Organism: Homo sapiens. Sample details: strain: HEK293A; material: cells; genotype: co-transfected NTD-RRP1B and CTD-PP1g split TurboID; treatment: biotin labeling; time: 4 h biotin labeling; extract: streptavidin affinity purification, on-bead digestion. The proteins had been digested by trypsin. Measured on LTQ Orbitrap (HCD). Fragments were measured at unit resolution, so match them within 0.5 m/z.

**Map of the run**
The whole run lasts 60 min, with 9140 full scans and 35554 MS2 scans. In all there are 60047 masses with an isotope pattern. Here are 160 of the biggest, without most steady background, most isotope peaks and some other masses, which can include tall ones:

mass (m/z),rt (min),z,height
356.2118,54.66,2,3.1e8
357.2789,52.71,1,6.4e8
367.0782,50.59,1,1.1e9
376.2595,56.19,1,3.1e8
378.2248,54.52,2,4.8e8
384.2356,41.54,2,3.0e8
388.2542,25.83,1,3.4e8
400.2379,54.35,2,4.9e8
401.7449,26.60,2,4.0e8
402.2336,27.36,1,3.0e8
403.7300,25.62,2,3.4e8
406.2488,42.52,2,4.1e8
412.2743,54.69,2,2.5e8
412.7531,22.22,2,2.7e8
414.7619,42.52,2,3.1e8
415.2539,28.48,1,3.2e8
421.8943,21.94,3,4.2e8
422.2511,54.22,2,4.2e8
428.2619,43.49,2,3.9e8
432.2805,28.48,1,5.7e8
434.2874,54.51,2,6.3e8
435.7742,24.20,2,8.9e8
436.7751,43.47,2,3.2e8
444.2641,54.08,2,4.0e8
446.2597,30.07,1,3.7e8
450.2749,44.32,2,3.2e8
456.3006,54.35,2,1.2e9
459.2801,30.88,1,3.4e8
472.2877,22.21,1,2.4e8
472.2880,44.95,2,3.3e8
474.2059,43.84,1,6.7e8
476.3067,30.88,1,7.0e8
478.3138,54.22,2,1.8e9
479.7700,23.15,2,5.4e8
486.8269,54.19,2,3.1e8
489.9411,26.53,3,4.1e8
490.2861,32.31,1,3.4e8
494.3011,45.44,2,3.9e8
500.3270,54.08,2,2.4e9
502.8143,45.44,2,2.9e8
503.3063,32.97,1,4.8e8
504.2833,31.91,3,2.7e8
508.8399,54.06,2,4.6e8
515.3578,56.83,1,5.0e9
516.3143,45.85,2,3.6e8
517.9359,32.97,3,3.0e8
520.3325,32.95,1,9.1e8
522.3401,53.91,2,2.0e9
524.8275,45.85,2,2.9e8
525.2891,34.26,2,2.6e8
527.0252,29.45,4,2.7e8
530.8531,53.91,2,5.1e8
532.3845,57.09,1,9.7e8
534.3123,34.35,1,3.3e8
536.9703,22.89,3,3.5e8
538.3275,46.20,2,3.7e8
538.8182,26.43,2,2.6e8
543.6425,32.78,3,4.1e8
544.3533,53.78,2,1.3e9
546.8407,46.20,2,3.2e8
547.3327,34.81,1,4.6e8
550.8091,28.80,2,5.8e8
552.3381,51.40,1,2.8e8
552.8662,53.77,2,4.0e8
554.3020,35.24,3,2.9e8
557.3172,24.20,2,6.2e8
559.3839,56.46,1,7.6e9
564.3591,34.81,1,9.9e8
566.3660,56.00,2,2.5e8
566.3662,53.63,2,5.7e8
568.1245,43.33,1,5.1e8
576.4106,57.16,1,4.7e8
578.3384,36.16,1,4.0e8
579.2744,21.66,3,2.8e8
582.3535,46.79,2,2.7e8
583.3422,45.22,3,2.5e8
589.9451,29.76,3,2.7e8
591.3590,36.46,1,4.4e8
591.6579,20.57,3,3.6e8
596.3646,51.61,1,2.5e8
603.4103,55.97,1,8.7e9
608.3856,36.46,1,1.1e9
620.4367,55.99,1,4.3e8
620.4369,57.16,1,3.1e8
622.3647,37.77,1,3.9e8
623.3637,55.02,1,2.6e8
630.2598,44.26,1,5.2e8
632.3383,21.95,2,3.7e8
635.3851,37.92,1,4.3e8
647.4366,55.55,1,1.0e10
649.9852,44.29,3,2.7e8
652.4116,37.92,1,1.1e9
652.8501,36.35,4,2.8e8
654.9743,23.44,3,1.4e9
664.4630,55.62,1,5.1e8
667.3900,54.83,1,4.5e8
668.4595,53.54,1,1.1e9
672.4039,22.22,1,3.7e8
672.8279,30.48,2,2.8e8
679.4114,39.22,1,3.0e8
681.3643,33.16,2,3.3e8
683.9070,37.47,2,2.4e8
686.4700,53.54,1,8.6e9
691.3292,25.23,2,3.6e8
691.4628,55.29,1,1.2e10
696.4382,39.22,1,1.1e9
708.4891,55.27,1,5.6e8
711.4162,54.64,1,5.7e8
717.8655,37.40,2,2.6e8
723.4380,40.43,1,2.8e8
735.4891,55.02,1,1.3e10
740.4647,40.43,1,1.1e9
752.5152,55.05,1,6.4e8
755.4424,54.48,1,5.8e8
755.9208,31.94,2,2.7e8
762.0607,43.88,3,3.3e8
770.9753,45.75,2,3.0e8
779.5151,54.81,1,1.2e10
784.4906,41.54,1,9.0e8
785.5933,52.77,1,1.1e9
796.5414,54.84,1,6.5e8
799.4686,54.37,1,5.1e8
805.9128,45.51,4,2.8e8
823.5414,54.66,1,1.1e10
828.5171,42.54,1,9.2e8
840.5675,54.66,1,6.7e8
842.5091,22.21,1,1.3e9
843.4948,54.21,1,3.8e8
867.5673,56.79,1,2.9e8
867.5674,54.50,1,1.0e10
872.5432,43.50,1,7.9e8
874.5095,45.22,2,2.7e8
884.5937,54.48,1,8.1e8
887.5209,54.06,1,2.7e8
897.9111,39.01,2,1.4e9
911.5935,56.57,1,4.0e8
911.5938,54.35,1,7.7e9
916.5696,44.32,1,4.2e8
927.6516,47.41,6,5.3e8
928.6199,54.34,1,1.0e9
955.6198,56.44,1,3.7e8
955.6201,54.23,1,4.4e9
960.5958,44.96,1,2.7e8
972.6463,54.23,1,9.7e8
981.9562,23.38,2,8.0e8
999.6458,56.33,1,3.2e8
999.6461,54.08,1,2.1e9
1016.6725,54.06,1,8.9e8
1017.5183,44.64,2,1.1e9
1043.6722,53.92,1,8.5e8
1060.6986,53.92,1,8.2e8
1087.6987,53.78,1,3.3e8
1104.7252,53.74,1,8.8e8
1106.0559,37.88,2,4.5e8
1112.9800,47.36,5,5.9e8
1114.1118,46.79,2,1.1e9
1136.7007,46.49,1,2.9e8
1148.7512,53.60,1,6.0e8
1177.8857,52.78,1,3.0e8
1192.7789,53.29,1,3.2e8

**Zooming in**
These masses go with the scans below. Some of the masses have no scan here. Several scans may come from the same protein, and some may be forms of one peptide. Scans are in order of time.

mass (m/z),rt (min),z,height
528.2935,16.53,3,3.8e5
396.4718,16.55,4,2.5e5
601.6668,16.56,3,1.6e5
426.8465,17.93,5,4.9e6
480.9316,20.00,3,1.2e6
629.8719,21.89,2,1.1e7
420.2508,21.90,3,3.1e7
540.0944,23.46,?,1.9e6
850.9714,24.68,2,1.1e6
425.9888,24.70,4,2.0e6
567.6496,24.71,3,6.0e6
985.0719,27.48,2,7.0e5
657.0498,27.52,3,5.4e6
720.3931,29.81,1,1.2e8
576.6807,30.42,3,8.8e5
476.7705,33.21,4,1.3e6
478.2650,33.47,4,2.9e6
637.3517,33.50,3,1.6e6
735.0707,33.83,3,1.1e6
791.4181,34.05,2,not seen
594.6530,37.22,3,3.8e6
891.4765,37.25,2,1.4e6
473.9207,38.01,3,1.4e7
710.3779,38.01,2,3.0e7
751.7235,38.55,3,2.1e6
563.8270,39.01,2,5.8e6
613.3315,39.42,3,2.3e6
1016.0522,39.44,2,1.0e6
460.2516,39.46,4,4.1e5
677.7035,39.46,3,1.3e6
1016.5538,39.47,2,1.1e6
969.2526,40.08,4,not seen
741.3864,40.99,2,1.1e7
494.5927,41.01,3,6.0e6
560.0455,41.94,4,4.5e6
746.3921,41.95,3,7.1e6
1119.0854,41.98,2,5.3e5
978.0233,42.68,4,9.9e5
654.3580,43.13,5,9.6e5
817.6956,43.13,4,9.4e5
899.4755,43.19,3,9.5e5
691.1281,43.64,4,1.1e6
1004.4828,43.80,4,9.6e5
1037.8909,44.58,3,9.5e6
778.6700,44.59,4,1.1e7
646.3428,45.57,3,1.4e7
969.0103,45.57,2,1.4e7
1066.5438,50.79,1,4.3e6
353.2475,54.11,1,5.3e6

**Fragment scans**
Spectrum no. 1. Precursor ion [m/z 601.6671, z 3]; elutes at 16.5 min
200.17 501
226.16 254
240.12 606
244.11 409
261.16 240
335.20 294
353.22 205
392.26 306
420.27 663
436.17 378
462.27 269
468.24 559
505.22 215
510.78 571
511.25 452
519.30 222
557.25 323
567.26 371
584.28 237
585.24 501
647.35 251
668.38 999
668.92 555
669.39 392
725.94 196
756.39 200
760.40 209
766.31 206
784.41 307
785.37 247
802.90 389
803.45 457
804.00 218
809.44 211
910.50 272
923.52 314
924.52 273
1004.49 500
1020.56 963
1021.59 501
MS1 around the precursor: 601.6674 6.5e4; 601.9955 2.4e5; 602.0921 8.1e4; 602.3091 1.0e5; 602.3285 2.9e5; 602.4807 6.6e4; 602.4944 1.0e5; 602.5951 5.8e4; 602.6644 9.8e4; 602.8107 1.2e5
Peaks accounted for:
y13(2+) 668.38
b2 240.12
b4 468.24
y2 244.11
b3-H2O 335.20
y8 910.50
y2-H2O 226.16
y5-H2O 647.35
y11(2+) 584.28
y4-H2O 519.30
y9(2+) 505.22
y7 809.44
b3 353.22
y14(2+) 725.94
Plausible peptides:
  [Gln->pyro-Glu]-QKLDPAASVTGSKRHPK | 99%

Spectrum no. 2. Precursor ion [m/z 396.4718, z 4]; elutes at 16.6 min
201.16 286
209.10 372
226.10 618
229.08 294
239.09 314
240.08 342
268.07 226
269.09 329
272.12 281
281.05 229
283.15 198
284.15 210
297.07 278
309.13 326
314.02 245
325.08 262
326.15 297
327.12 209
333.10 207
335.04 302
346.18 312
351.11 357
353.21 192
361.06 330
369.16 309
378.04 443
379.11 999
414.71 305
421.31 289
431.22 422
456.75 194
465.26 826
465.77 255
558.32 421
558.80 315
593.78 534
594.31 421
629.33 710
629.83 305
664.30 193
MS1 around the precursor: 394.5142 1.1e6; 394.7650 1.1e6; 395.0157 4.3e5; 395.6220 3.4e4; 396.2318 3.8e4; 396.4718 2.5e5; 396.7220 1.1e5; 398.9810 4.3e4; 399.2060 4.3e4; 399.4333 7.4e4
Peaks accounted for:
y8(2+) 465.26
y12(2+) 629.33
y11(2+) 593.78
y10(2+) 558.32
y7(2+) 414.71
b3 326.15
b2 229.08
a2 201.16
y2 272.12
Plausible peptides:
  LDPAASVTGSKRQPR | 95%

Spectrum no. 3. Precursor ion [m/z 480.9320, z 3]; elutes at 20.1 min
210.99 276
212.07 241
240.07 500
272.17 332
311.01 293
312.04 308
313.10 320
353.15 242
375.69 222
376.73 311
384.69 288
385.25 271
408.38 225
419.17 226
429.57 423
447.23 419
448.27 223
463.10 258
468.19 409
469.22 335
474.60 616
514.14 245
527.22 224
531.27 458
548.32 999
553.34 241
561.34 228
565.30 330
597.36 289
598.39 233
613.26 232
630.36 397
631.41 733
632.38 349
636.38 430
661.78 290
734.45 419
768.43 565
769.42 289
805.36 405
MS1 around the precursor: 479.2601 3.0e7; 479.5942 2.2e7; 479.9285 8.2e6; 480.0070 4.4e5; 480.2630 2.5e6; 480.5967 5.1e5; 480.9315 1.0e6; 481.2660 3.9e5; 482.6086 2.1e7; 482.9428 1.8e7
Compared with scan 1, this peptide measures about 362.21 Da lighter. Shared peaks include scan 1's b2, b3 and b4. Shifted by that mass: that scan's y7 to 447.23 (y4 here), y8 to 548.32 (y5 here).
Peaks accounted for:
y5 548.32
b2 240.07
b6 636.38
y7 734.45
y4 447.23
b4 468.19
y8 805.36
b5 565.30
b3 353.15
Plausible peptides:
  [Gln->pyro-Glu]-QKLDPAASVTGSKR | 99%

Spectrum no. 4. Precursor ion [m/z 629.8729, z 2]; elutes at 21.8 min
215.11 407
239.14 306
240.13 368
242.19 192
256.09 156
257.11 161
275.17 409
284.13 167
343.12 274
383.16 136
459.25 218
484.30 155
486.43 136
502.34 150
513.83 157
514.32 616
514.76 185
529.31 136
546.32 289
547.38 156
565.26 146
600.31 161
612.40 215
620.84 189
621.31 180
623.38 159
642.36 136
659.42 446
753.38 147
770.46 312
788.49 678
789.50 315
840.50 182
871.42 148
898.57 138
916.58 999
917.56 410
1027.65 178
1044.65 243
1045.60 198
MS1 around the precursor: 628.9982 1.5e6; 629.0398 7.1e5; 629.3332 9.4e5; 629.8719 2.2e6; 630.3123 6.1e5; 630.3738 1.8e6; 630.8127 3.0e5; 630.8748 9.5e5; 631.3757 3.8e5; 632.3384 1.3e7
Peaks accounted for:
y8 916.58
y7 788.49
y6 659.42
y8+i 917.56
y2 275.17
b2 215.11
y7+i 789.50
y5 546.32
b3 343.12
y9 1044.65
y4 459.25
y9+i 1045.60
prec-H2O(2+) 620.84
y9-NH3 1027.65
b5 600.31
y2-H2O 257.11
y9-H2O(2+) 513.83
b8 871.42
y8-H2O 898.57
y6-NH3 642.36
y5-NH3 529.31
Plausible peptides:
  DVQKELSALKK | 99%

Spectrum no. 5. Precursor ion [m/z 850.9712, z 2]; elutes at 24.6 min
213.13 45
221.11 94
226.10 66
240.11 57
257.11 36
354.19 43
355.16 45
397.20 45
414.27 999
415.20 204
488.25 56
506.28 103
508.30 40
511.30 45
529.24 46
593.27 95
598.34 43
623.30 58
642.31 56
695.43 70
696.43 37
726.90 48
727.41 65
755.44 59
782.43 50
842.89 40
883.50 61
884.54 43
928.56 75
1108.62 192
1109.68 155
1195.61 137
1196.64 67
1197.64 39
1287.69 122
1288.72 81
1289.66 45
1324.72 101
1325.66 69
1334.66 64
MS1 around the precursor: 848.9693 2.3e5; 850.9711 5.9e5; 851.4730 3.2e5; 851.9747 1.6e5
Peaks accounted for:
y4 414.27
y4+i 415.20
y10 1108.62
y10+i 1109.68
y11 1195.61
b11 1287.69
b4 506.28
y12 1324.72
b5 593.27
a2 221.11
b11+i 1288.72
b8-H2O 928.56
y12+i 1325.66
y11+i 1196.64
y8 883.50
y7 755.44
y6 642.31
b4-H2O 488.25
y13(2+) 726.90
y5 529.24
y5-H2O 511.30
y4-NH3 397.20
y8+i 884.54
y11(2+) 598.34
Plausible peptides:
  TFKESPKQILDPAAR | 99%

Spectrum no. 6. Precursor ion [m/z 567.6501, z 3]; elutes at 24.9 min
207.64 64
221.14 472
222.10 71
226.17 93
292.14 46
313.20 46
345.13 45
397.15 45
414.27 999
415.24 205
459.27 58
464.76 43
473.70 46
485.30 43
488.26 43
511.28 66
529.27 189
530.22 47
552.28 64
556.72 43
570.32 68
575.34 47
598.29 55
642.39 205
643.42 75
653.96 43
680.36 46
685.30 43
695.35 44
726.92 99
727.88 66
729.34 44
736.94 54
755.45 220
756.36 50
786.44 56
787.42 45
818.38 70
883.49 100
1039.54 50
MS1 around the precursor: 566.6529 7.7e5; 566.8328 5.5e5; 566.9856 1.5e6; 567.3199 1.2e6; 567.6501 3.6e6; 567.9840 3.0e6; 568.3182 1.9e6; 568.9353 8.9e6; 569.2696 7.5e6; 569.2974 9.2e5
Same neutral mass as scan 5, in a different charge state and at about the same time. Recurring here: that scan's y4, y5, y6, y7, y8, y11(2+) and y13(2+).
Peaks accounted for:
y4 414.27
a2 221.14
y7 755.45
y4+i 415.24
y6 642.39
y5 529.27
y8 883.49
y13(2+) 726.92
y6+i 643.42
b7 818.38
y5-H2O 511.28
y4(2+) 207.64
y11(2+) 598.29
y7+i 756.36
b5-H2O 575.34
b8(2+) 473.70
b4-H2O 488.26
y12-H2O(2+) 653.96
b8-H2O(2+) 464.76
Plausible peptides:
  TFKESPKQILDPAAR | 99%

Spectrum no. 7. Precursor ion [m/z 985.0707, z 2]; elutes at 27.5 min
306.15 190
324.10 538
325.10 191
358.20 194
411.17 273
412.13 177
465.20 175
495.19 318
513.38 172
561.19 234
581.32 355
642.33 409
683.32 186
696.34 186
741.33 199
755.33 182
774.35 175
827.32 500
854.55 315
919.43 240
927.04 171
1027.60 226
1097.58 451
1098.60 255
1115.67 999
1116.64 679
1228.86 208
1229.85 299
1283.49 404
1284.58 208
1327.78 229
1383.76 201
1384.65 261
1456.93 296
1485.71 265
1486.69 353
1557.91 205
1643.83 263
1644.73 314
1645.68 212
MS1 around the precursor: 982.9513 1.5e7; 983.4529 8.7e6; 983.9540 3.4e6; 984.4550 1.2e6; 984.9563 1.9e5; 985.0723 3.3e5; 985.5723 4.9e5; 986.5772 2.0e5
Peaks accounted for:
y11 1115.67
y11+i 1116.64
b6 642.33
b5-H2O 495.19
b8 854.55
y14 1456.93
y9 919.43
y13 1327.78
y12 1228.86
b7 741.33
b5 513.38
Plausible peptides:
  VGVKEEVLPVGKLTQTSGK | 90%

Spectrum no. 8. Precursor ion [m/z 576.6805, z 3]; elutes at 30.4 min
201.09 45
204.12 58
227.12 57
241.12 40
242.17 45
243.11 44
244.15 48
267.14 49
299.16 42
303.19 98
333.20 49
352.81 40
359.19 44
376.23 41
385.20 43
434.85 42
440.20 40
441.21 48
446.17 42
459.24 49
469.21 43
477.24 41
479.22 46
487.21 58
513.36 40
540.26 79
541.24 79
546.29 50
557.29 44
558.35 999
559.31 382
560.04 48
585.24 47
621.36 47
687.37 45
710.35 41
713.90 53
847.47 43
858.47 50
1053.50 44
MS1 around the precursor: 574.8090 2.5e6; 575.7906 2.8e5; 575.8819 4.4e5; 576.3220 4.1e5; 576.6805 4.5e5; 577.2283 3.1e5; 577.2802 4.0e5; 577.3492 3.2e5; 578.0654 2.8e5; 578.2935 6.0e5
Peaks accounted for:
a6 558.35
y3 303.19
y2 204.12
y8 858.47
a5 459.24
b4 359.19
Plausible peptides:
  TSLGKVGVKEELLAVGK | 90%

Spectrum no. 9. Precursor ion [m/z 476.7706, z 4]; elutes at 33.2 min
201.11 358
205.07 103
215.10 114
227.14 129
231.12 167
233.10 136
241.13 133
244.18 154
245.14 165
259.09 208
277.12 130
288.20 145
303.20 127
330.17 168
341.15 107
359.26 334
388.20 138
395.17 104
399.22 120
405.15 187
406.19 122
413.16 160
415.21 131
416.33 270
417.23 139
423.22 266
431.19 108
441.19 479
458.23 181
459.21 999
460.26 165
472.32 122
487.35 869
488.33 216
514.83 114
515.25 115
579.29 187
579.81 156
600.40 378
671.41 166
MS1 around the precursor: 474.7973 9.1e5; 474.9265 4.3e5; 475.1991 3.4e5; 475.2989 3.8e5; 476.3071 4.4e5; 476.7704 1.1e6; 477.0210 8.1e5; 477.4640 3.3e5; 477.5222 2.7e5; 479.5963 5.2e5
Peaks accounted for:
y4 487.35
b8-H2O(2+) 441.19
y5 600.40
b2 201.11
y3 416.33
y4+i 488.33
b10(2+) 579.29
b6 671.41
y2 303.20
prec-H2O(4+) 472.32
b9(2+) 515.25
Plausible peptides:
  SLRKADVEEEFLALRK | 99%

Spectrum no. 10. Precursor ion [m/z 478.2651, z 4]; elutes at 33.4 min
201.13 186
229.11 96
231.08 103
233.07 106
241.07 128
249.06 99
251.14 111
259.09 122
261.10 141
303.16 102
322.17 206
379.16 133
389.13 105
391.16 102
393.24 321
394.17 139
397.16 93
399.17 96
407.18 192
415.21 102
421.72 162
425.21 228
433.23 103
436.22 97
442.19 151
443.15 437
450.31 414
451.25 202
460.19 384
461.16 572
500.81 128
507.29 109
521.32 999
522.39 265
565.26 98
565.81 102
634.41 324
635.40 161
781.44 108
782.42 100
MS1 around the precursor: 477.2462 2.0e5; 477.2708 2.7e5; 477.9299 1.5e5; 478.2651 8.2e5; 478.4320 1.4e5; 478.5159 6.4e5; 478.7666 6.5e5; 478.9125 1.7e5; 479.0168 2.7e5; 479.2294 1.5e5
Peaks accounted for:
y4 521.32
y3 450.31
y5 634.41
y4+i 522.39
b6(2+) 322.17
b2 201.13
y5+i 635.40
b9(2+) 500.81
y6 781.44
y3-NH3 433.23
y2 303.16
b10(2+) 565.26
b8(2+) 436.22
Plausible peptides:
  SLKKADVEEEFLAFRK | 99%

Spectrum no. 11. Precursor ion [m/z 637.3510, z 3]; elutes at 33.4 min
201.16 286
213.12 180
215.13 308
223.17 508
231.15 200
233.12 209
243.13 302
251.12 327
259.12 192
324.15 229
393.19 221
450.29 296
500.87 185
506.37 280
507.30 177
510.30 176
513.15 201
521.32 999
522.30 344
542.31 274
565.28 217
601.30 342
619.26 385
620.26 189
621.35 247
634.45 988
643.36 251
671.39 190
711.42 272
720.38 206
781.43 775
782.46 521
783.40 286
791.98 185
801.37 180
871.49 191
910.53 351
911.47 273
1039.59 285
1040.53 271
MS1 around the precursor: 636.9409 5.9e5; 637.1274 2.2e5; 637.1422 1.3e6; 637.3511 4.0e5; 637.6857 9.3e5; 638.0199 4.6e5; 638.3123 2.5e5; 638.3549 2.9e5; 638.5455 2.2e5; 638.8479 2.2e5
The same neutral mass as scan 10, in a different charge state and at about the same time. Recurring here: that scan's b2, b9(2+), b10(2+), y3, y4, y5 and y6.
Peaks accounted for:
y4 521.32
y5 634.45
y6 781.43
y7 910.53
y4+i 522.30
y3 450.29
b2 201.16
y8 1039.59
b6 643.36
b10(2+) 565.28
b8 871.49
b9(2+) 500.87
b5-H2O 510.30
Plausible peptides:
  SLKKADVEEEFLAFRK | 99%

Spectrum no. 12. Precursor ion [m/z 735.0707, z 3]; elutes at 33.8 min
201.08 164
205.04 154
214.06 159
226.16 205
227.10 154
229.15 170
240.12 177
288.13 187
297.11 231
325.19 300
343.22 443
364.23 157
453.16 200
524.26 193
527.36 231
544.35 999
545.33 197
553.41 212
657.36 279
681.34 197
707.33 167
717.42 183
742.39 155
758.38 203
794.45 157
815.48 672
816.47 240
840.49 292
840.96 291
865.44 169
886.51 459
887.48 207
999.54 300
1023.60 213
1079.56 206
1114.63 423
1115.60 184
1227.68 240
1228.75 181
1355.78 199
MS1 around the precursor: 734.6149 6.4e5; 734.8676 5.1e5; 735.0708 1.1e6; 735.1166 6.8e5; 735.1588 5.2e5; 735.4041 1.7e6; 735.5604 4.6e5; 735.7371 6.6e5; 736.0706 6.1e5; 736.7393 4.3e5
Peaks accounted for:
y5 544.35
y8 815.48
y9 886.51
y11 1114.63
y10 999.54
y16(2+) 840.49
y6 657.36
y8+i 816.47
y12 1227.68
y5-NH3 527.36
y9+i 887.48
y7 758.38
y13 1355.78
b5 524.26
y11+i 1115.60
y12+i 1228.75
b2-H2O 201.08
y14(2+) 742.39
Plausible peptides:
  AFM[Oxidation]GTPVQKLDLAGTLPGSKR | 99%

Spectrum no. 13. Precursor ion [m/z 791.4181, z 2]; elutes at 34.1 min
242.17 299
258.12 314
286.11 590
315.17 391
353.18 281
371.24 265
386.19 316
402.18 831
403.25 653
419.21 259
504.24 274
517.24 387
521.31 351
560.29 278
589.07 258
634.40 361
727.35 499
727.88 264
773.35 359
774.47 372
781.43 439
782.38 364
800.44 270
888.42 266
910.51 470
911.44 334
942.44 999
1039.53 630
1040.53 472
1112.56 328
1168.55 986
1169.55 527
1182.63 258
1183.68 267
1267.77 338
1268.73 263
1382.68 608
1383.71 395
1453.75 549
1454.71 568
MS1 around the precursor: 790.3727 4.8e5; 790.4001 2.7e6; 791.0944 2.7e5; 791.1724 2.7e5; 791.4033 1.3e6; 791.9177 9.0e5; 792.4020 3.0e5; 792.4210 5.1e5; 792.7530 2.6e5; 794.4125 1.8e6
Against scan 11, the neutral mass is about 328.21 Da lighter. Recurring here: that scan's y4, y5, y6, y7 and y8. Shifted by that mass: scan 11's b6 to 315.17 (b3 here).
Peaks accounted for:
y9 1168.55
y8 1039.53
y11 1382.68
y12+i 1454.71
y12 1453.75
y9+i 1169.55
y12(2+) 727.35
y8+i 1040.53
y7 910.51
y6 781.43
y11+i 1383.71
b3 315.17
y5 634.40
y4 521.31
y10 1267.77
y7+i 911.44
a4 386.19
y4-NH3 504.24
y10+i 1268.73
Plausible peptides:
  KADVEEEFLAFRK | 99%

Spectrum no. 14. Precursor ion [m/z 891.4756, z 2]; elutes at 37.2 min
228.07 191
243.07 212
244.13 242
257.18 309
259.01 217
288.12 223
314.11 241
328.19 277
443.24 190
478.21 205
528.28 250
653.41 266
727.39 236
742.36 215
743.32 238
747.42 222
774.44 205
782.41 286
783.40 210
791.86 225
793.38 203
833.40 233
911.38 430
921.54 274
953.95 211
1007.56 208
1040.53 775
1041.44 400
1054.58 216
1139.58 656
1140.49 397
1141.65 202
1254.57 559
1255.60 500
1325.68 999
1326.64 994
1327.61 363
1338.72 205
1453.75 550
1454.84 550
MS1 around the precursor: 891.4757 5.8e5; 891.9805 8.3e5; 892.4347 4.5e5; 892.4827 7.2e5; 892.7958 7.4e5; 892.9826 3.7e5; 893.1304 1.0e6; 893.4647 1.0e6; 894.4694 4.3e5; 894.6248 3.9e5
Compared with scan 11, the neutral mass is about 128.09 Da lighter. Shifted by that mass: that scan's y6 to 653.41 (y5 here), y7 to 782.41 (y6 here), y8 to 911.38 (y7 here).
Peaks accounted for:
y11 1325.68
y11+i 1326.64
y8 1040.53
y9 1139.58
y10 1254.57
y12 1453.75
y12+i 1454.84
y10+i 1255.60
y7 911.38
y8+i 1041.44
y9+i 1140.49
y6 782.41
y5 653.41
b5 528.28
y12(2+) 727.39
b7 742.36
Plausible peptides:
  SLKKADVEEEFLAFR | 99%

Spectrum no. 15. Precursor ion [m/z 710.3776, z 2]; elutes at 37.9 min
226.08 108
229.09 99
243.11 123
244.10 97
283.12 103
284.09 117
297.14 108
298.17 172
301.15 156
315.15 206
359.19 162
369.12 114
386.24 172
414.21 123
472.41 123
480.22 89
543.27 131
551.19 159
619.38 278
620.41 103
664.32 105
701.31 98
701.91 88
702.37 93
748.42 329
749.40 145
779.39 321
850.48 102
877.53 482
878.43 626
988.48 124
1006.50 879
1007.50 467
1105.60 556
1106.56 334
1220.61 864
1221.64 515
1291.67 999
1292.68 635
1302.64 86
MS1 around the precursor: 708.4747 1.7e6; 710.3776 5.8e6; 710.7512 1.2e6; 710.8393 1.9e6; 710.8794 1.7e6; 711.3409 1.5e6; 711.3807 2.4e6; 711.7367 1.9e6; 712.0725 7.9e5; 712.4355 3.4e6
Peaks accounted for:
y11 1291.67
y8 1006.50
y10 1220.61
y11+i 1292.68
y9 1105.60
y10+i 1221.64
y7 877.53
y8+i 1007.50
y9+i 1106.56
y6 748.42
y5 619.38
b3 315.15
b3-NH3 298.17
a4 386.24
y3 359.19
y6+i 749.40
b5 543.27
y8-H2O 988.48
y4 472.41
b4 414.21
b3-H2O 297.14
y5+i 620.41
prec-H2O(2+) 701.31
Plausible peptides:
  KADVEEEFLALR | 99%

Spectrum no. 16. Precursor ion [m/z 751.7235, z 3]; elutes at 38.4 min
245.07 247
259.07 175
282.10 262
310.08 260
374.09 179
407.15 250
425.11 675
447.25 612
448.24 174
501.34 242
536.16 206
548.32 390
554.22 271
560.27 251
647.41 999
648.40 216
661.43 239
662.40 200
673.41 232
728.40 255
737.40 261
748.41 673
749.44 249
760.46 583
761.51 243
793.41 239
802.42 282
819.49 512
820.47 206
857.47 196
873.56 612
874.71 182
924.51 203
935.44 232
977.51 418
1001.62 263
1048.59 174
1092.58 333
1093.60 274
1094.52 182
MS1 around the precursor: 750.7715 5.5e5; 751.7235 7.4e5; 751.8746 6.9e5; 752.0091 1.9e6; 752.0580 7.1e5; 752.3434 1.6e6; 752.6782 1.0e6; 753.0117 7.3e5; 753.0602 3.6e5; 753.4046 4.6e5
Peaks accounted for:
y7 748.41
y4 447.25
y8 819.49
y10 977.51
y5 548.32
y11 1092.58
y8-NH3 802.42
y11+i 1093.60
a5 554.22
y20(3+) 728.40
y7+i 749.44
y6 661.43
b8 935.44
y8+i 820.47
y4+i 448.24
b9 1048.59
Plausible peptides:
  AFM[Oxidation]ESPKQILDSAASLTGSKR | 90%

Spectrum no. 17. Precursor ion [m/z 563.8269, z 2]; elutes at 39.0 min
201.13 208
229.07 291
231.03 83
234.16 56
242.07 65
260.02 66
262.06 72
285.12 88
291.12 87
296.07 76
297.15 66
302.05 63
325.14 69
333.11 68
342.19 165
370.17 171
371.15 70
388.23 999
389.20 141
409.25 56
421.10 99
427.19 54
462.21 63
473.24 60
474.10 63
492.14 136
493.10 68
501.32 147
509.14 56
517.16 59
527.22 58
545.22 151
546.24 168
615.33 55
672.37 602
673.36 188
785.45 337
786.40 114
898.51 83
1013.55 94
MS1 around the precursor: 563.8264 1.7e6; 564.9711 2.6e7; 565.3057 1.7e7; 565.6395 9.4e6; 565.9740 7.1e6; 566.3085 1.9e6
Peaks accounted for:
y4 388.23
y7 672.37
y8 785.45
b2 229.07
a2 201.13
y7+i 673.36
y4-H2O 370.17
b3 342.19
y5 501.32
y4+i 389.20
y8+i 786.40
y10 1013.55
y3 291.12
y9 898.51
b3-NH3 325.14
y2 234.16
y6 615.33
a4 427.19
Plausible peptides:
  LDLLGNLPGSK | 99%

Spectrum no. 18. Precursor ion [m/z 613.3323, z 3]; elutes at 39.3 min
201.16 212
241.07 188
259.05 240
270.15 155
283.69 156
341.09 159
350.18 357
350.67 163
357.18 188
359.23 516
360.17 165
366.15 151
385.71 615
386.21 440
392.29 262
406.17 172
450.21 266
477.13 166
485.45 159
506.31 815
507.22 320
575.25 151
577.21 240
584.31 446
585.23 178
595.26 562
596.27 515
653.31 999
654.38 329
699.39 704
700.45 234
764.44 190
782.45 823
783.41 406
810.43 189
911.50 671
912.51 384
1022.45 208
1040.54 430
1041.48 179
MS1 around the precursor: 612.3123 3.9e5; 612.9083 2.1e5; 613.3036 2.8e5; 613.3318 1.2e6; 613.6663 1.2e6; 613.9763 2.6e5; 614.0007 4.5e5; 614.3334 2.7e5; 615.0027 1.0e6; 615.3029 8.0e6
Peaks accounted for:
y5 653.31
y6 782.45
y4 506.31
b6 699.39
y7 911.50
y3 359.23
y8 1040.54
y6+i 783.41
y7+i 912.51
b6(2+) 350.18
y5+i 654.38
y4+i 507.22
b6+i 700.45
b2 201.16
y8-H2O 1022.45
y6-H2O 764.44
y13-H2O(2+) 810.43
b3 357.18
y8+i 1041.48
y3+i 360.17
b4 485.45
y2-H2O 270.15
Plausible peptides:
  SLRKVDVEEEFFALR | 99%

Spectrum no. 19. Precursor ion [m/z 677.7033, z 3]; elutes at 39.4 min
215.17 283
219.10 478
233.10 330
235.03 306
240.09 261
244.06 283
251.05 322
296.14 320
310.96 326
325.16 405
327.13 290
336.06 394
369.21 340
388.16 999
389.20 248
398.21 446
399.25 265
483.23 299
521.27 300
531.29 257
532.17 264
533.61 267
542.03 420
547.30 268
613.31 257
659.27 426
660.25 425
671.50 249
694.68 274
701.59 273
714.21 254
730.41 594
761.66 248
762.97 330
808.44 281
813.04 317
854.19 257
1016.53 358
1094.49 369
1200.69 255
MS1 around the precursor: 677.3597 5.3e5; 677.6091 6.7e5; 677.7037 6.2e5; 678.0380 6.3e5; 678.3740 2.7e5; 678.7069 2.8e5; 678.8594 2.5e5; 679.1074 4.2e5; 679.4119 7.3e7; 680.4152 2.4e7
Peaks accounted for:
y4 388.16
y8 730.41
b2 219.10
y7 659.27
y5(2+) 251.05
y16(2+) 813.04
y5-H2O 483.23
y14(2+) 714.21
y4+i 389.20
Plausible peptides:
  AFMGTPVQKLDLAGTLPGSK | 90%

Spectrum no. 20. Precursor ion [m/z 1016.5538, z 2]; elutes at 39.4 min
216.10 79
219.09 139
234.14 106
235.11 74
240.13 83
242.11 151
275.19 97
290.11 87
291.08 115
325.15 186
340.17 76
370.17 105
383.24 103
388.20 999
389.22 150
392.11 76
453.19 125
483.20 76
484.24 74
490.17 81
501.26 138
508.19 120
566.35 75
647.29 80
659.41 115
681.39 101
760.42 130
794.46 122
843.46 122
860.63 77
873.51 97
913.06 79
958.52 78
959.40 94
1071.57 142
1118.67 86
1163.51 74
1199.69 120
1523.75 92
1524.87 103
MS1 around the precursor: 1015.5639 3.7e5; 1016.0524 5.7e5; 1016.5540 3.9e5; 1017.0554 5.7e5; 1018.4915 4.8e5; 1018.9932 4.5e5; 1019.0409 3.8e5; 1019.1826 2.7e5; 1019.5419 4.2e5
Peaks accounted for:
y4 388.20
y11 1071.57
b2 219.09
y5 501.26
y9 843.46
b5 508.19
y12 1199.69
y3 291.08
y7 659.41
y2 234.14
y4-H2O 370.17
y15+i 1524.87
y15 1523.75
b5-H2O 490.17
y2-H2O 216.10
y10 958.52
y5-H2O 483.20
Plausible peptides:
  AFMGTPVQKLDLAGTLPGSK via the M+1 peak | 99%

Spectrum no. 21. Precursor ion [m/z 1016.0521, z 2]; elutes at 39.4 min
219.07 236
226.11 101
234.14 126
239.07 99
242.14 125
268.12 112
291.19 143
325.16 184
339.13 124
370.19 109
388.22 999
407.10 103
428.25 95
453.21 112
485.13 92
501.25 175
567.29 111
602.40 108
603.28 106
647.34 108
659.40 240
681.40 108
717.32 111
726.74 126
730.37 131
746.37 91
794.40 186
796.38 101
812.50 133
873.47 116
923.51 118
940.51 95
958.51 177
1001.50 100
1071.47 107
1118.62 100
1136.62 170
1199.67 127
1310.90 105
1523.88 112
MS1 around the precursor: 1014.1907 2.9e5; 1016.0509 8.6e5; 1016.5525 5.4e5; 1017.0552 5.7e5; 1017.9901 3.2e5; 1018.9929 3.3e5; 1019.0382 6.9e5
The same neutral mass as scan 19, in a different charge state and at about the same time. Shared peaks include that scan's b2, y4, y7 and y8.
Peaks accounted for:
y4 388.22
y7 659.40
b2 219.07
y10 958.51
y5 501.25
y3 291.19
y8 730.37
y12 1199.67
y2 234.14
y15 1523.88
y4-H2O 370.19
y6 602.40
y11 1071.47
b4 407.10
y10-H2O 940.51
Plausible peptides:
  AFMGTPVQKLDLAGTLPGSK | 99%

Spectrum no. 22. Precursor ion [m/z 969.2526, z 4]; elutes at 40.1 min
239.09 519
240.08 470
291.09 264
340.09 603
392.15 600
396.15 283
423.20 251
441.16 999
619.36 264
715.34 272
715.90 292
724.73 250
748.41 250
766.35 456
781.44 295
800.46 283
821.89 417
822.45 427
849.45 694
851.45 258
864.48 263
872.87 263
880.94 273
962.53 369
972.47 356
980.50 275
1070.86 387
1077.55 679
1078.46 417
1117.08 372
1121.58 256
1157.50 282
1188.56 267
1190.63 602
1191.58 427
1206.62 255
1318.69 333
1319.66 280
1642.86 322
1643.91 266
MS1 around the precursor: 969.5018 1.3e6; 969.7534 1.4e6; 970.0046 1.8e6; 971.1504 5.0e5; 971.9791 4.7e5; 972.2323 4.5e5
Peaks accounted for:
b4 441.16
y8 849.45
y10 or b11 1077.55
b3 340.09
y11 1190.63
y4 392.15
y15(2+) 822.45
y11+i 1191.58
y9 962.53
b18(2+) 972.47
y12 1318.69
y15 1642.86
b15(2+) 781.44
b14-H2O(2+) 715.90
y21(2+) 1157.50
y12+i 1319.66
b12-H2O 1188.56
y15+i 1643.91
y6 619.36
y3 291.09
y16(2+) 872.87
b12 1206.62
b4-H2O 423.20
y7 748.41
b14(2+) 724.73
Plausible peptides:
  AMHTPKPAVSGEKNIYAFMGTPVQKLDLTENLTGSK | 90%

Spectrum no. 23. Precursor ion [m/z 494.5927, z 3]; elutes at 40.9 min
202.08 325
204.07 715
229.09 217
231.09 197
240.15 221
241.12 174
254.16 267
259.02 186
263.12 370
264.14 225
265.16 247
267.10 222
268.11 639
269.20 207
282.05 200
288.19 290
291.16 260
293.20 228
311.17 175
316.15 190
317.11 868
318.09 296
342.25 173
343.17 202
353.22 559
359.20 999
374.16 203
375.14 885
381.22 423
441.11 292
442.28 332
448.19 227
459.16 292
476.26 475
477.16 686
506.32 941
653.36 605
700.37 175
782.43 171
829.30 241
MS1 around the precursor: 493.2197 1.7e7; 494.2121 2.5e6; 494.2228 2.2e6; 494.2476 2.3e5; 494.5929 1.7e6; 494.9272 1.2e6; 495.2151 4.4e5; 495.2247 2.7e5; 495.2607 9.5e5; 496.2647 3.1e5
Compared with scan 18, this peptide measures about 356.22 Da lighter. Shared peaks include scan 18's y3, y4, y5 and y6. Shifted by that mass: scan 18's b6 to 343.17 (b3 here).
Peaks accounted for:
y3 359.20
y4 506.32
y5 653.36
b4 442.28
y2 288.19
b7 829.30
b3 343.17
b6 700.37
y6 782.43
Plausible peptides:
  KVDVEEEFFALR | 99%

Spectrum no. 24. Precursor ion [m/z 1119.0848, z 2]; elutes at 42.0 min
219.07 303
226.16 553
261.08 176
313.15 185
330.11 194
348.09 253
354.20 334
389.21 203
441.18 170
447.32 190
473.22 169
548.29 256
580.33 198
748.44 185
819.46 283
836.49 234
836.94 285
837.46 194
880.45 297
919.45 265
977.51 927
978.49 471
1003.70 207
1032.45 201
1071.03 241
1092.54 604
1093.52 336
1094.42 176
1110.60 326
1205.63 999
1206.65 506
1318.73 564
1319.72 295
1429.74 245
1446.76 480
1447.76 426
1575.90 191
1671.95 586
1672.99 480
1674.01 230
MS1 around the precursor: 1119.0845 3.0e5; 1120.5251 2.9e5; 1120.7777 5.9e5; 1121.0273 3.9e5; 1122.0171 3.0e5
Compared with scan 16, the neutral mass is about 15.99 Da lighter. Recurring here: scan 16's y4, y5, y7, y8, y10 and y11. Shifted by that mass: scan 16's b8 to 919.45, b9 to 1032.45.
Peaks accounted for:
y12 1205.63
y10 977.51
y11 1092.54
y16 1671.95
y13 1318.73
y12+i 1206.65
y16+i 1672.99
y14 1446.76
y10+i 978.49
y14+i 1447.76
y11+i 1093.52
b2 219.07
y17(2+) 880.45
y13+i 1319.72
y8 819.46
b8 919.45
y5 548.29
y14-NH3 1429.74
y16(2+) 836.49
b9 1032.45
y4 447.32
y7 748.44
Plausible peptides:
  AFMESPKQILDSAASLTGSKR | 98%

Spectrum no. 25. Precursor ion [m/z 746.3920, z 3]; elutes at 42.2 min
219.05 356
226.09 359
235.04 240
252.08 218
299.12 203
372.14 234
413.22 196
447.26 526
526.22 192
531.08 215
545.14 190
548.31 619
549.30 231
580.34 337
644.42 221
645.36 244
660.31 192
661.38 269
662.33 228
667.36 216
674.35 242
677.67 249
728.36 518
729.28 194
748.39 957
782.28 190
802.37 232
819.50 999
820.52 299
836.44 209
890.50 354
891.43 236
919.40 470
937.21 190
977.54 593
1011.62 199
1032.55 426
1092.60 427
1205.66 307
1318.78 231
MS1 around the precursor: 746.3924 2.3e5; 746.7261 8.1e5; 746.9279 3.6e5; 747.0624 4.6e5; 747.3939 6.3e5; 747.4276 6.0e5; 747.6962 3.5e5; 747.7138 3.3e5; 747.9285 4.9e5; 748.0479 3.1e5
The same neutral mass as scan 24, at another charge and at about the same time. Recurring here: scan 24's y4, y5, y7, y8, y10, y11, y12 and y13.
Peaks accounted for:
y8 819.50
y7 748.39
y5 548.31
y10 977.54
y4 447.26
b8 919.40
y11 1092.60
b9 1032.55
b2 219.05
y9 890.50
y12 1205.66
y8+i 820.52
y6 661.38
b6-H2O 645.36
b12(2+) 674.35
y9+i 891.43
y3-H2O 372.14
y8-NH3 802.37
y13 1318.78
y5+i 549.30
y6-NH3 644.42
y16(2+) or b16-H2O(2+) 836.44
y13(2+) 660.31
Plausible peptides:
  AFMESPKQILDSAASLTGSKR | 99%

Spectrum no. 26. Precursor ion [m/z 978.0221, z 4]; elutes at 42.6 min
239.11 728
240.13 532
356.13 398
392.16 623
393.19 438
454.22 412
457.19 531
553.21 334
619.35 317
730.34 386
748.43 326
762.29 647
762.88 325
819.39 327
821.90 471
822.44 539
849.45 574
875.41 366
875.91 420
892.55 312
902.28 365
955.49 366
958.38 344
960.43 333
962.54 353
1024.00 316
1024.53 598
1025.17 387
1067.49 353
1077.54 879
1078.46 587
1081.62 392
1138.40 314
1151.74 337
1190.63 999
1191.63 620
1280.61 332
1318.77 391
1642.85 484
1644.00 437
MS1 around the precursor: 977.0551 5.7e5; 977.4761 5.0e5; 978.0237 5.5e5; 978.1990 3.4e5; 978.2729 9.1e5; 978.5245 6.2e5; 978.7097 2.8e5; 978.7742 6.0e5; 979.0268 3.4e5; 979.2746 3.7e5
Peaks accounted for:
y11 1190.63
y10 1077.54
b14(2+) or b7-NH3 762.29
y4 392.16
y11+i 1191.63
y19(2+) 1024.53
y10+i 1078.46
y8 849.45
b4 457.19
y15 1642.85
b23(3+) or y15(2+) 821.90
y15+i 1644.00
b16(2+) 875.91
b3 356.13
y12 1318.77
y9 962.54
y32(3+) or b11 1151.74
b12 1280.61
b15(2+) 819.39
y7 748.43
y6 619.35
Plausible peptides:
  AM[Oxidation]HTPKPSVGEEKDIIIFVGTPVQKLDLTENLTGSK | 90%

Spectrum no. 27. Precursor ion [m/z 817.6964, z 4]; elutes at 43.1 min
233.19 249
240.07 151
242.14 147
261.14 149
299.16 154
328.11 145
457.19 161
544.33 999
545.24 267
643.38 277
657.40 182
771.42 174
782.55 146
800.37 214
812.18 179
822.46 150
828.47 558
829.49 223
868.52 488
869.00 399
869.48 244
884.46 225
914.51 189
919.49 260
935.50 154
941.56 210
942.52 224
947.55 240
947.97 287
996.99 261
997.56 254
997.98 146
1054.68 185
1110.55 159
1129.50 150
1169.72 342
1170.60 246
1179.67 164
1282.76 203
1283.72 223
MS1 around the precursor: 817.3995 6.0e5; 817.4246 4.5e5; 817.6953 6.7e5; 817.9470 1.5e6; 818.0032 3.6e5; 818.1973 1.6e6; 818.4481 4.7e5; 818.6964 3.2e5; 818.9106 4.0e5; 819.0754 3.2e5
Peaks accounted for:
y5 544.33
y8 828.47
y16(2+) 868.52
y11 1169.72
y5+i 545.24
y19(2+) 996.99
y17(2+) 919.49
y11+i 1170.60
y18(2+) or y26(3+) 947.55
y8+i 829.49
b8 800.37
y9 941.56
y12 1282.76
y10 1054.68
y6 657.40
y7 771.42
b9(2+) 457.19
b11-H2O 1110.55
b4 299.16
b3 242.14
Plausible peptides:
  AAVGEEKDINTFVGTPVEKLDLLGNLPGSKR | 99%

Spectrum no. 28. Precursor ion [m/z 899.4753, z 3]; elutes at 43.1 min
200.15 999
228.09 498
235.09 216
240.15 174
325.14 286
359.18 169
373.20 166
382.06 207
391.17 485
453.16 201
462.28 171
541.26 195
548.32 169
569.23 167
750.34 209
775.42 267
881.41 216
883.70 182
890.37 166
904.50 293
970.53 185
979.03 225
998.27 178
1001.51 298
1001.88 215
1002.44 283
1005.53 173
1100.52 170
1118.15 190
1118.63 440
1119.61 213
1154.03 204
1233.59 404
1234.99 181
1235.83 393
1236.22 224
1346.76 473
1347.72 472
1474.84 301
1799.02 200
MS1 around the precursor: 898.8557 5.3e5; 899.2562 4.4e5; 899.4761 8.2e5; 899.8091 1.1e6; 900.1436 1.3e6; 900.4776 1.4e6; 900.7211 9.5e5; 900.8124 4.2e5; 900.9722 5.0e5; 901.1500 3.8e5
Peaks accounted for:
a2 200.15
b2 228.09
b3 391.17
y12 1346.76
y12+i 1347.72
y10 1118.63
y11 1233.59
y13 1474.84
y8 904.50
y7 775.42
y18(2+) 979.03
b8-NH3 881.41
y10+i 1119.61
b21(2+) or y21(2+) 1154.03
y16 1799.02
y20(2+) 1118.15
y18-NH3(2+) or y18-H2O(2+) 970.53
y22(2+) 1234.99
y9 1005.53
b4 462.28
y10-H2O 1100.52
y5 548.32
b3-H2O or y3-NH3 373.20
Plausible peptides:
  NIYAFMGTPVQKLDLTENLTGSKR | 99%

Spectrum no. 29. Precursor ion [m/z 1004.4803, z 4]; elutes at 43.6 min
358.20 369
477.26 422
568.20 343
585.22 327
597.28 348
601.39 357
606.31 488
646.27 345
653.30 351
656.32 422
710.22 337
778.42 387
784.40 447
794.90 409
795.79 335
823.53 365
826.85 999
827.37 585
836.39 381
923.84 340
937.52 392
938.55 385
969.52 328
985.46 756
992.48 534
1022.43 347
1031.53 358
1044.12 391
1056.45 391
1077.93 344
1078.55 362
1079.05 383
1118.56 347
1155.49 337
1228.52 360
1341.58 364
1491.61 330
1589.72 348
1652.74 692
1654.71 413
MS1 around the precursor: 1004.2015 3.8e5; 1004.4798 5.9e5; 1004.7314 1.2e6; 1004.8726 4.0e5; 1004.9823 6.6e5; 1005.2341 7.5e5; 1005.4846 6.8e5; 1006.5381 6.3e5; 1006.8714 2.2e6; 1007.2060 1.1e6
Peaks accounted for:
y15(2+) 826.85
y15 1652.74
y5 606.31
b7 784.40
y4 477.26
b6 656.32
b17(2+) 937.52
y9 1056.45
y14(2+) 778.42
b12 1341.58
b11 1228.52
y29(3+) 1077.93
b5-NH3 568.20
y8 969.52
b5 585.22
Plausible peptides:
  TPKEEAQSLEDLAGFKELFQTPGPSEESM[Oxidation]TDEKTTK | 90%

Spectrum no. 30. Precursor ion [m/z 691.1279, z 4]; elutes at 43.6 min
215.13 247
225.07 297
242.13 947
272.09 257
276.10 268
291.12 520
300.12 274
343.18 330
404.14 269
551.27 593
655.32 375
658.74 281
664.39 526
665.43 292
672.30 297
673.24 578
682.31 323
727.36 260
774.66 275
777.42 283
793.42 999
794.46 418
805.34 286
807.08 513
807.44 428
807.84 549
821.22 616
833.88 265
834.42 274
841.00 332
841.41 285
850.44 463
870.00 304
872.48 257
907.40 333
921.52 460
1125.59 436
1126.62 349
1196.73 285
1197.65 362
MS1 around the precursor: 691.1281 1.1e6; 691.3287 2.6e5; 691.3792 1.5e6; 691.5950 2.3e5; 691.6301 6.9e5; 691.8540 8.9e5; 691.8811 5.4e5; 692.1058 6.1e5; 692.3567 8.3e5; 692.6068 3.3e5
Peaks accounted for:
y6 793.42
b2 242.13
y4 551.27
y5 664.39
y21(3+) 807.08
y7 921.52
y9 1125.59
y6+i 794.46
y11(2+) 655.32
y9+i 1126.62
y22(3+) 841.00
b3 343.18
b2-NH3 225.07
y5+i 665.43
y10 1196.73
y13(2+) 777.42
b14-H2O(2+) or y20(3+) 774.66
y14(2+) 834.42
y3 404.14
y2 or y4(2+) 276.10
b13(2+) 727.36
Plausible peptides:
  LQTPKEKAQALEDLAGFKELFQTR | 99%

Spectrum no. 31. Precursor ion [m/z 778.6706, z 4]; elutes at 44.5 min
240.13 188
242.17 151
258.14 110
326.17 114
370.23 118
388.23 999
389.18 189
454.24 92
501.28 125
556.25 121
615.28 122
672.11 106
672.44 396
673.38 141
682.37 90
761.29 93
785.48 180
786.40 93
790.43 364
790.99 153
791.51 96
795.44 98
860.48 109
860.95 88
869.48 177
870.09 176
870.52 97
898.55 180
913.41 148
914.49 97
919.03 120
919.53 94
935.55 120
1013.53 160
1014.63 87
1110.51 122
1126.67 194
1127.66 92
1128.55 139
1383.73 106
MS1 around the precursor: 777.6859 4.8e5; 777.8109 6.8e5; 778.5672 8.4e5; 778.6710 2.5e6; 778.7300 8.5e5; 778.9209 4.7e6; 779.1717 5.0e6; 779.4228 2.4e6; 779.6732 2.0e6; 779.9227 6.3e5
Against scan 27, this peptide measures about 156.10 Da lighter. The peaks in common include scan 27's b3. Shifted by that mass: scan 27's y5 to 388.23 (y4 here), y6 to 501.28 (y5 here), y7 to 615.28 (y6 here), y8 to 672.44 (y7 here), y9 to 785.48 (y8 here).
Peaks accounted for:
y4 388.23
y7 672.44
y15(2+) 790.43
y11 1126.67
y4+i 389.18
y8 785.48
y9 898.55
y17(2+) 869.48
y10 1013.53
b3 242.17
b9 913.41
y7+i 673.38
b11 1128.55
y5 501.28
y6 615.28
b11-H2O 1110.51
y18(2+) 919.03
y4-H2O 370.23
y17-H2O(2+) 860.48
y13 1383.73
b9+i 914.49
y8+i 786.40
y11+i 1127.66
y10+i 1014.63
Plausible peptides:
  AAVGEEKDINTFVGTPVEKLDLLGNLPGSK | 99%

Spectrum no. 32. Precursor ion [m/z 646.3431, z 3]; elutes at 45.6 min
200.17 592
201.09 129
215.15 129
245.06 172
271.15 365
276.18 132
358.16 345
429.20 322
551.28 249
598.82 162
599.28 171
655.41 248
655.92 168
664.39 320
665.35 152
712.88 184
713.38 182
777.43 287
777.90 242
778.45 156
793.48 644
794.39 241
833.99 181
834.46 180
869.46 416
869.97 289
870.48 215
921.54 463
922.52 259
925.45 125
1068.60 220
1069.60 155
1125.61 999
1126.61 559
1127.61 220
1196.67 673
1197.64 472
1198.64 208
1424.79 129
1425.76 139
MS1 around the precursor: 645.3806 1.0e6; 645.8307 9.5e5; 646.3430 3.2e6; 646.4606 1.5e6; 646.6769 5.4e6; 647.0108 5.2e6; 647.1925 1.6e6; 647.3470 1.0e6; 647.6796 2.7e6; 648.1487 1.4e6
Against scan 30, this peptide measures about 824.48 Da lighter. Recurring here: that scan's y5, y6, y7, y9, y10, y11(2+), y13(2+) and y14(2+).
Peaks accounted for:
y9 1125.61
y10 1196.67
y6 793.48
b2 200.17
y9+i 1126.61
y10+i 1197.64
y7 921.54
b9 or y15(2+) 869.46
b3 271.15
y5 664.39
y13(2+) 777.43
y7+i 922.52
y4 551.28
y11(2+) 655.41
y6+i 794.39
y8 1068.60
y12(2+) 712.88
y14(2+) 833.99
y10(2+) 599.28
y8+i 1069.60
y5+i 665.35
y12+i 1425.76
y2 276.18
y12 1424.79
Plausible peptides:
  AQALEDLAGFKELFQTR | 99%

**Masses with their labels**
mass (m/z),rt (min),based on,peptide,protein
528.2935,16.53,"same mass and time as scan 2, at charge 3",LDPAASVTGSKRQPR,MKI67
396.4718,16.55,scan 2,LDPAASVTGSKRQPR,MKI67
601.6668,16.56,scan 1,[Gln->pyro-Glu]-QKLDPAASVTGSKRHPK,MKI67
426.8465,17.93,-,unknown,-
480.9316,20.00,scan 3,[Gln->pyro-Glu]-QKLDPAASVTGSKR,MKI67
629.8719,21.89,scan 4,DVQKELSALKK,MKI67
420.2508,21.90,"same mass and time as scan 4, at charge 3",DVQKELSALKK,MKI67
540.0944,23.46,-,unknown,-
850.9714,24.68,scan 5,TFKESPKQILDPAAR,MKI67
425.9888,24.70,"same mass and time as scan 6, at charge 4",TFKESPKQILDPAAR,MKI67
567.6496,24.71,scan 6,TFKESPKQILDPAAR,MKI67
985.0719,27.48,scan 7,VGVKEEVLPVGKLTQTSGK,MKI67
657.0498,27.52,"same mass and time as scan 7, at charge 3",VGVKEEVLPVGKLTQTSGK,MKI67
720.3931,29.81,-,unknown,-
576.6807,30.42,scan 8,TSLGKVGVKEELLAVGK,MKI67
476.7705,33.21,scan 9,SLRKADVEEEFLALRK,MKI67
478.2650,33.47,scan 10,SLKKADVEEEFLAFRK,MKI67
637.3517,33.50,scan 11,SLKKADVEEEFLAFRK,MKI67
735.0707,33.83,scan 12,AFM[Oxidation]GTPVQKLDLAGTLPGSKR,MKI67
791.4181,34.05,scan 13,KADVEEEFLAFRK,MKI67
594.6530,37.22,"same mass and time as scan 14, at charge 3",SLKKADVEEEFLAFR,MKI67
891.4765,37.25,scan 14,SLKKADVEEEFLAFR,MKI67
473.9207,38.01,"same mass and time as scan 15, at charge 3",KADVEEEFLALR,MKI67
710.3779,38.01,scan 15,KADVEEEFLALR,MKI67
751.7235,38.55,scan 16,AFM[Oxidation]ESPKQILDSAASLTGSKR,MKI67
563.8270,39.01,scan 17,LDLLGNLPGSK,MKI67
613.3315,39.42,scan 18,SLRKVDVEEEFFALR,MKI67
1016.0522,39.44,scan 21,AFMGTPVQKLDLAGTLPGSK,MKI67
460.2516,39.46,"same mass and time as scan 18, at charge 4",SLRKVDVEEEFFALR,MKI67
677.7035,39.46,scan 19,AFMGTPVQKLDLAGTLPGSK,MKI67
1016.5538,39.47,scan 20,AFMGTPVQKLDLAGTLPGSK via the M+1 peak,MKI67
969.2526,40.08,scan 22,AMHTPKPAVSGEKNIYAFMGTPVQKLDLTENLTGSK,MKI67
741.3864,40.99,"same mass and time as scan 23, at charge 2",KVDVEEEFFALR,MKI67
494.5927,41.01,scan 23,KVDVEEEFFALR,MKI67
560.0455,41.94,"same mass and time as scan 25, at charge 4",AFMESPKQILDSAASLTGSKR,MKI67
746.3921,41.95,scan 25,AFMESPKQILDSAASLTGSKR,MKI67
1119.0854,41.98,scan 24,AFMESPKQILDSAASLTGSKR,MKI67
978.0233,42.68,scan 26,AM[Oxidation]HTPKPSVGEEKDIIIFVGTPVQKLDLTENLTGSK,MKI67
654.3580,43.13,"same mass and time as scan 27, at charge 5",AAVGEEKDINTFVGTPVEKLDLLGNLPGSKR,MKI67
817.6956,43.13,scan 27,AAVGEEKDINTFVGTPVEKLDLLGNLPGSKR,MKI67
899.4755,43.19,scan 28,NIYAFMGTPVQKLDLTENLTGSKR,MKI67
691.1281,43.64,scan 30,LQTPKEKAQALEDLAGFKELFQTR,MKI67
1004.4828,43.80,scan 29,TPKEEAQSLEDLAGFKELFQTPGPSEESM[Oxidation]TDEKTTK,MKI67
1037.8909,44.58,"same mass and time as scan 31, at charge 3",AAVGEEKDINTFVGTPVEKLDLLGNLPGSK,MKI67
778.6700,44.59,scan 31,AAVGEEKDINTFVGTPVEKLDLLGNLPGSK,MKI67
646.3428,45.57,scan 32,AQALEDLAGFKELFQTR,MKI67
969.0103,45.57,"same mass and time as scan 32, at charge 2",AQALEDLAGFKELFQTR,MKI67
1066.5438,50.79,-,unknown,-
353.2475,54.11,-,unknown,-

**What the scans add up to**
- Scans 1, 2, 3, 4, 5, 6, 7, 8, 9, 10, 11, 12, 13, 14, 15, 16, 17, 18, 19, 20, 21, 22, 23, 24, 25, 26, 27, 28, 29, 30, 31 and 32: 26 peptides of Proliferation marker protein Ki-67 (MKI67, P46013). These scans cover residues 1067-1081, 1091-1126, 1150-1165, 1189-1209, 1295-1330, 1399-1409, 1440-1456, 1514-1528, 1537-1573, 1575-1598, 1635-1651, 1675-1695, 1880-1895, 1909-1939, 2006-2024 and 2168-2182 of its 3256 residues.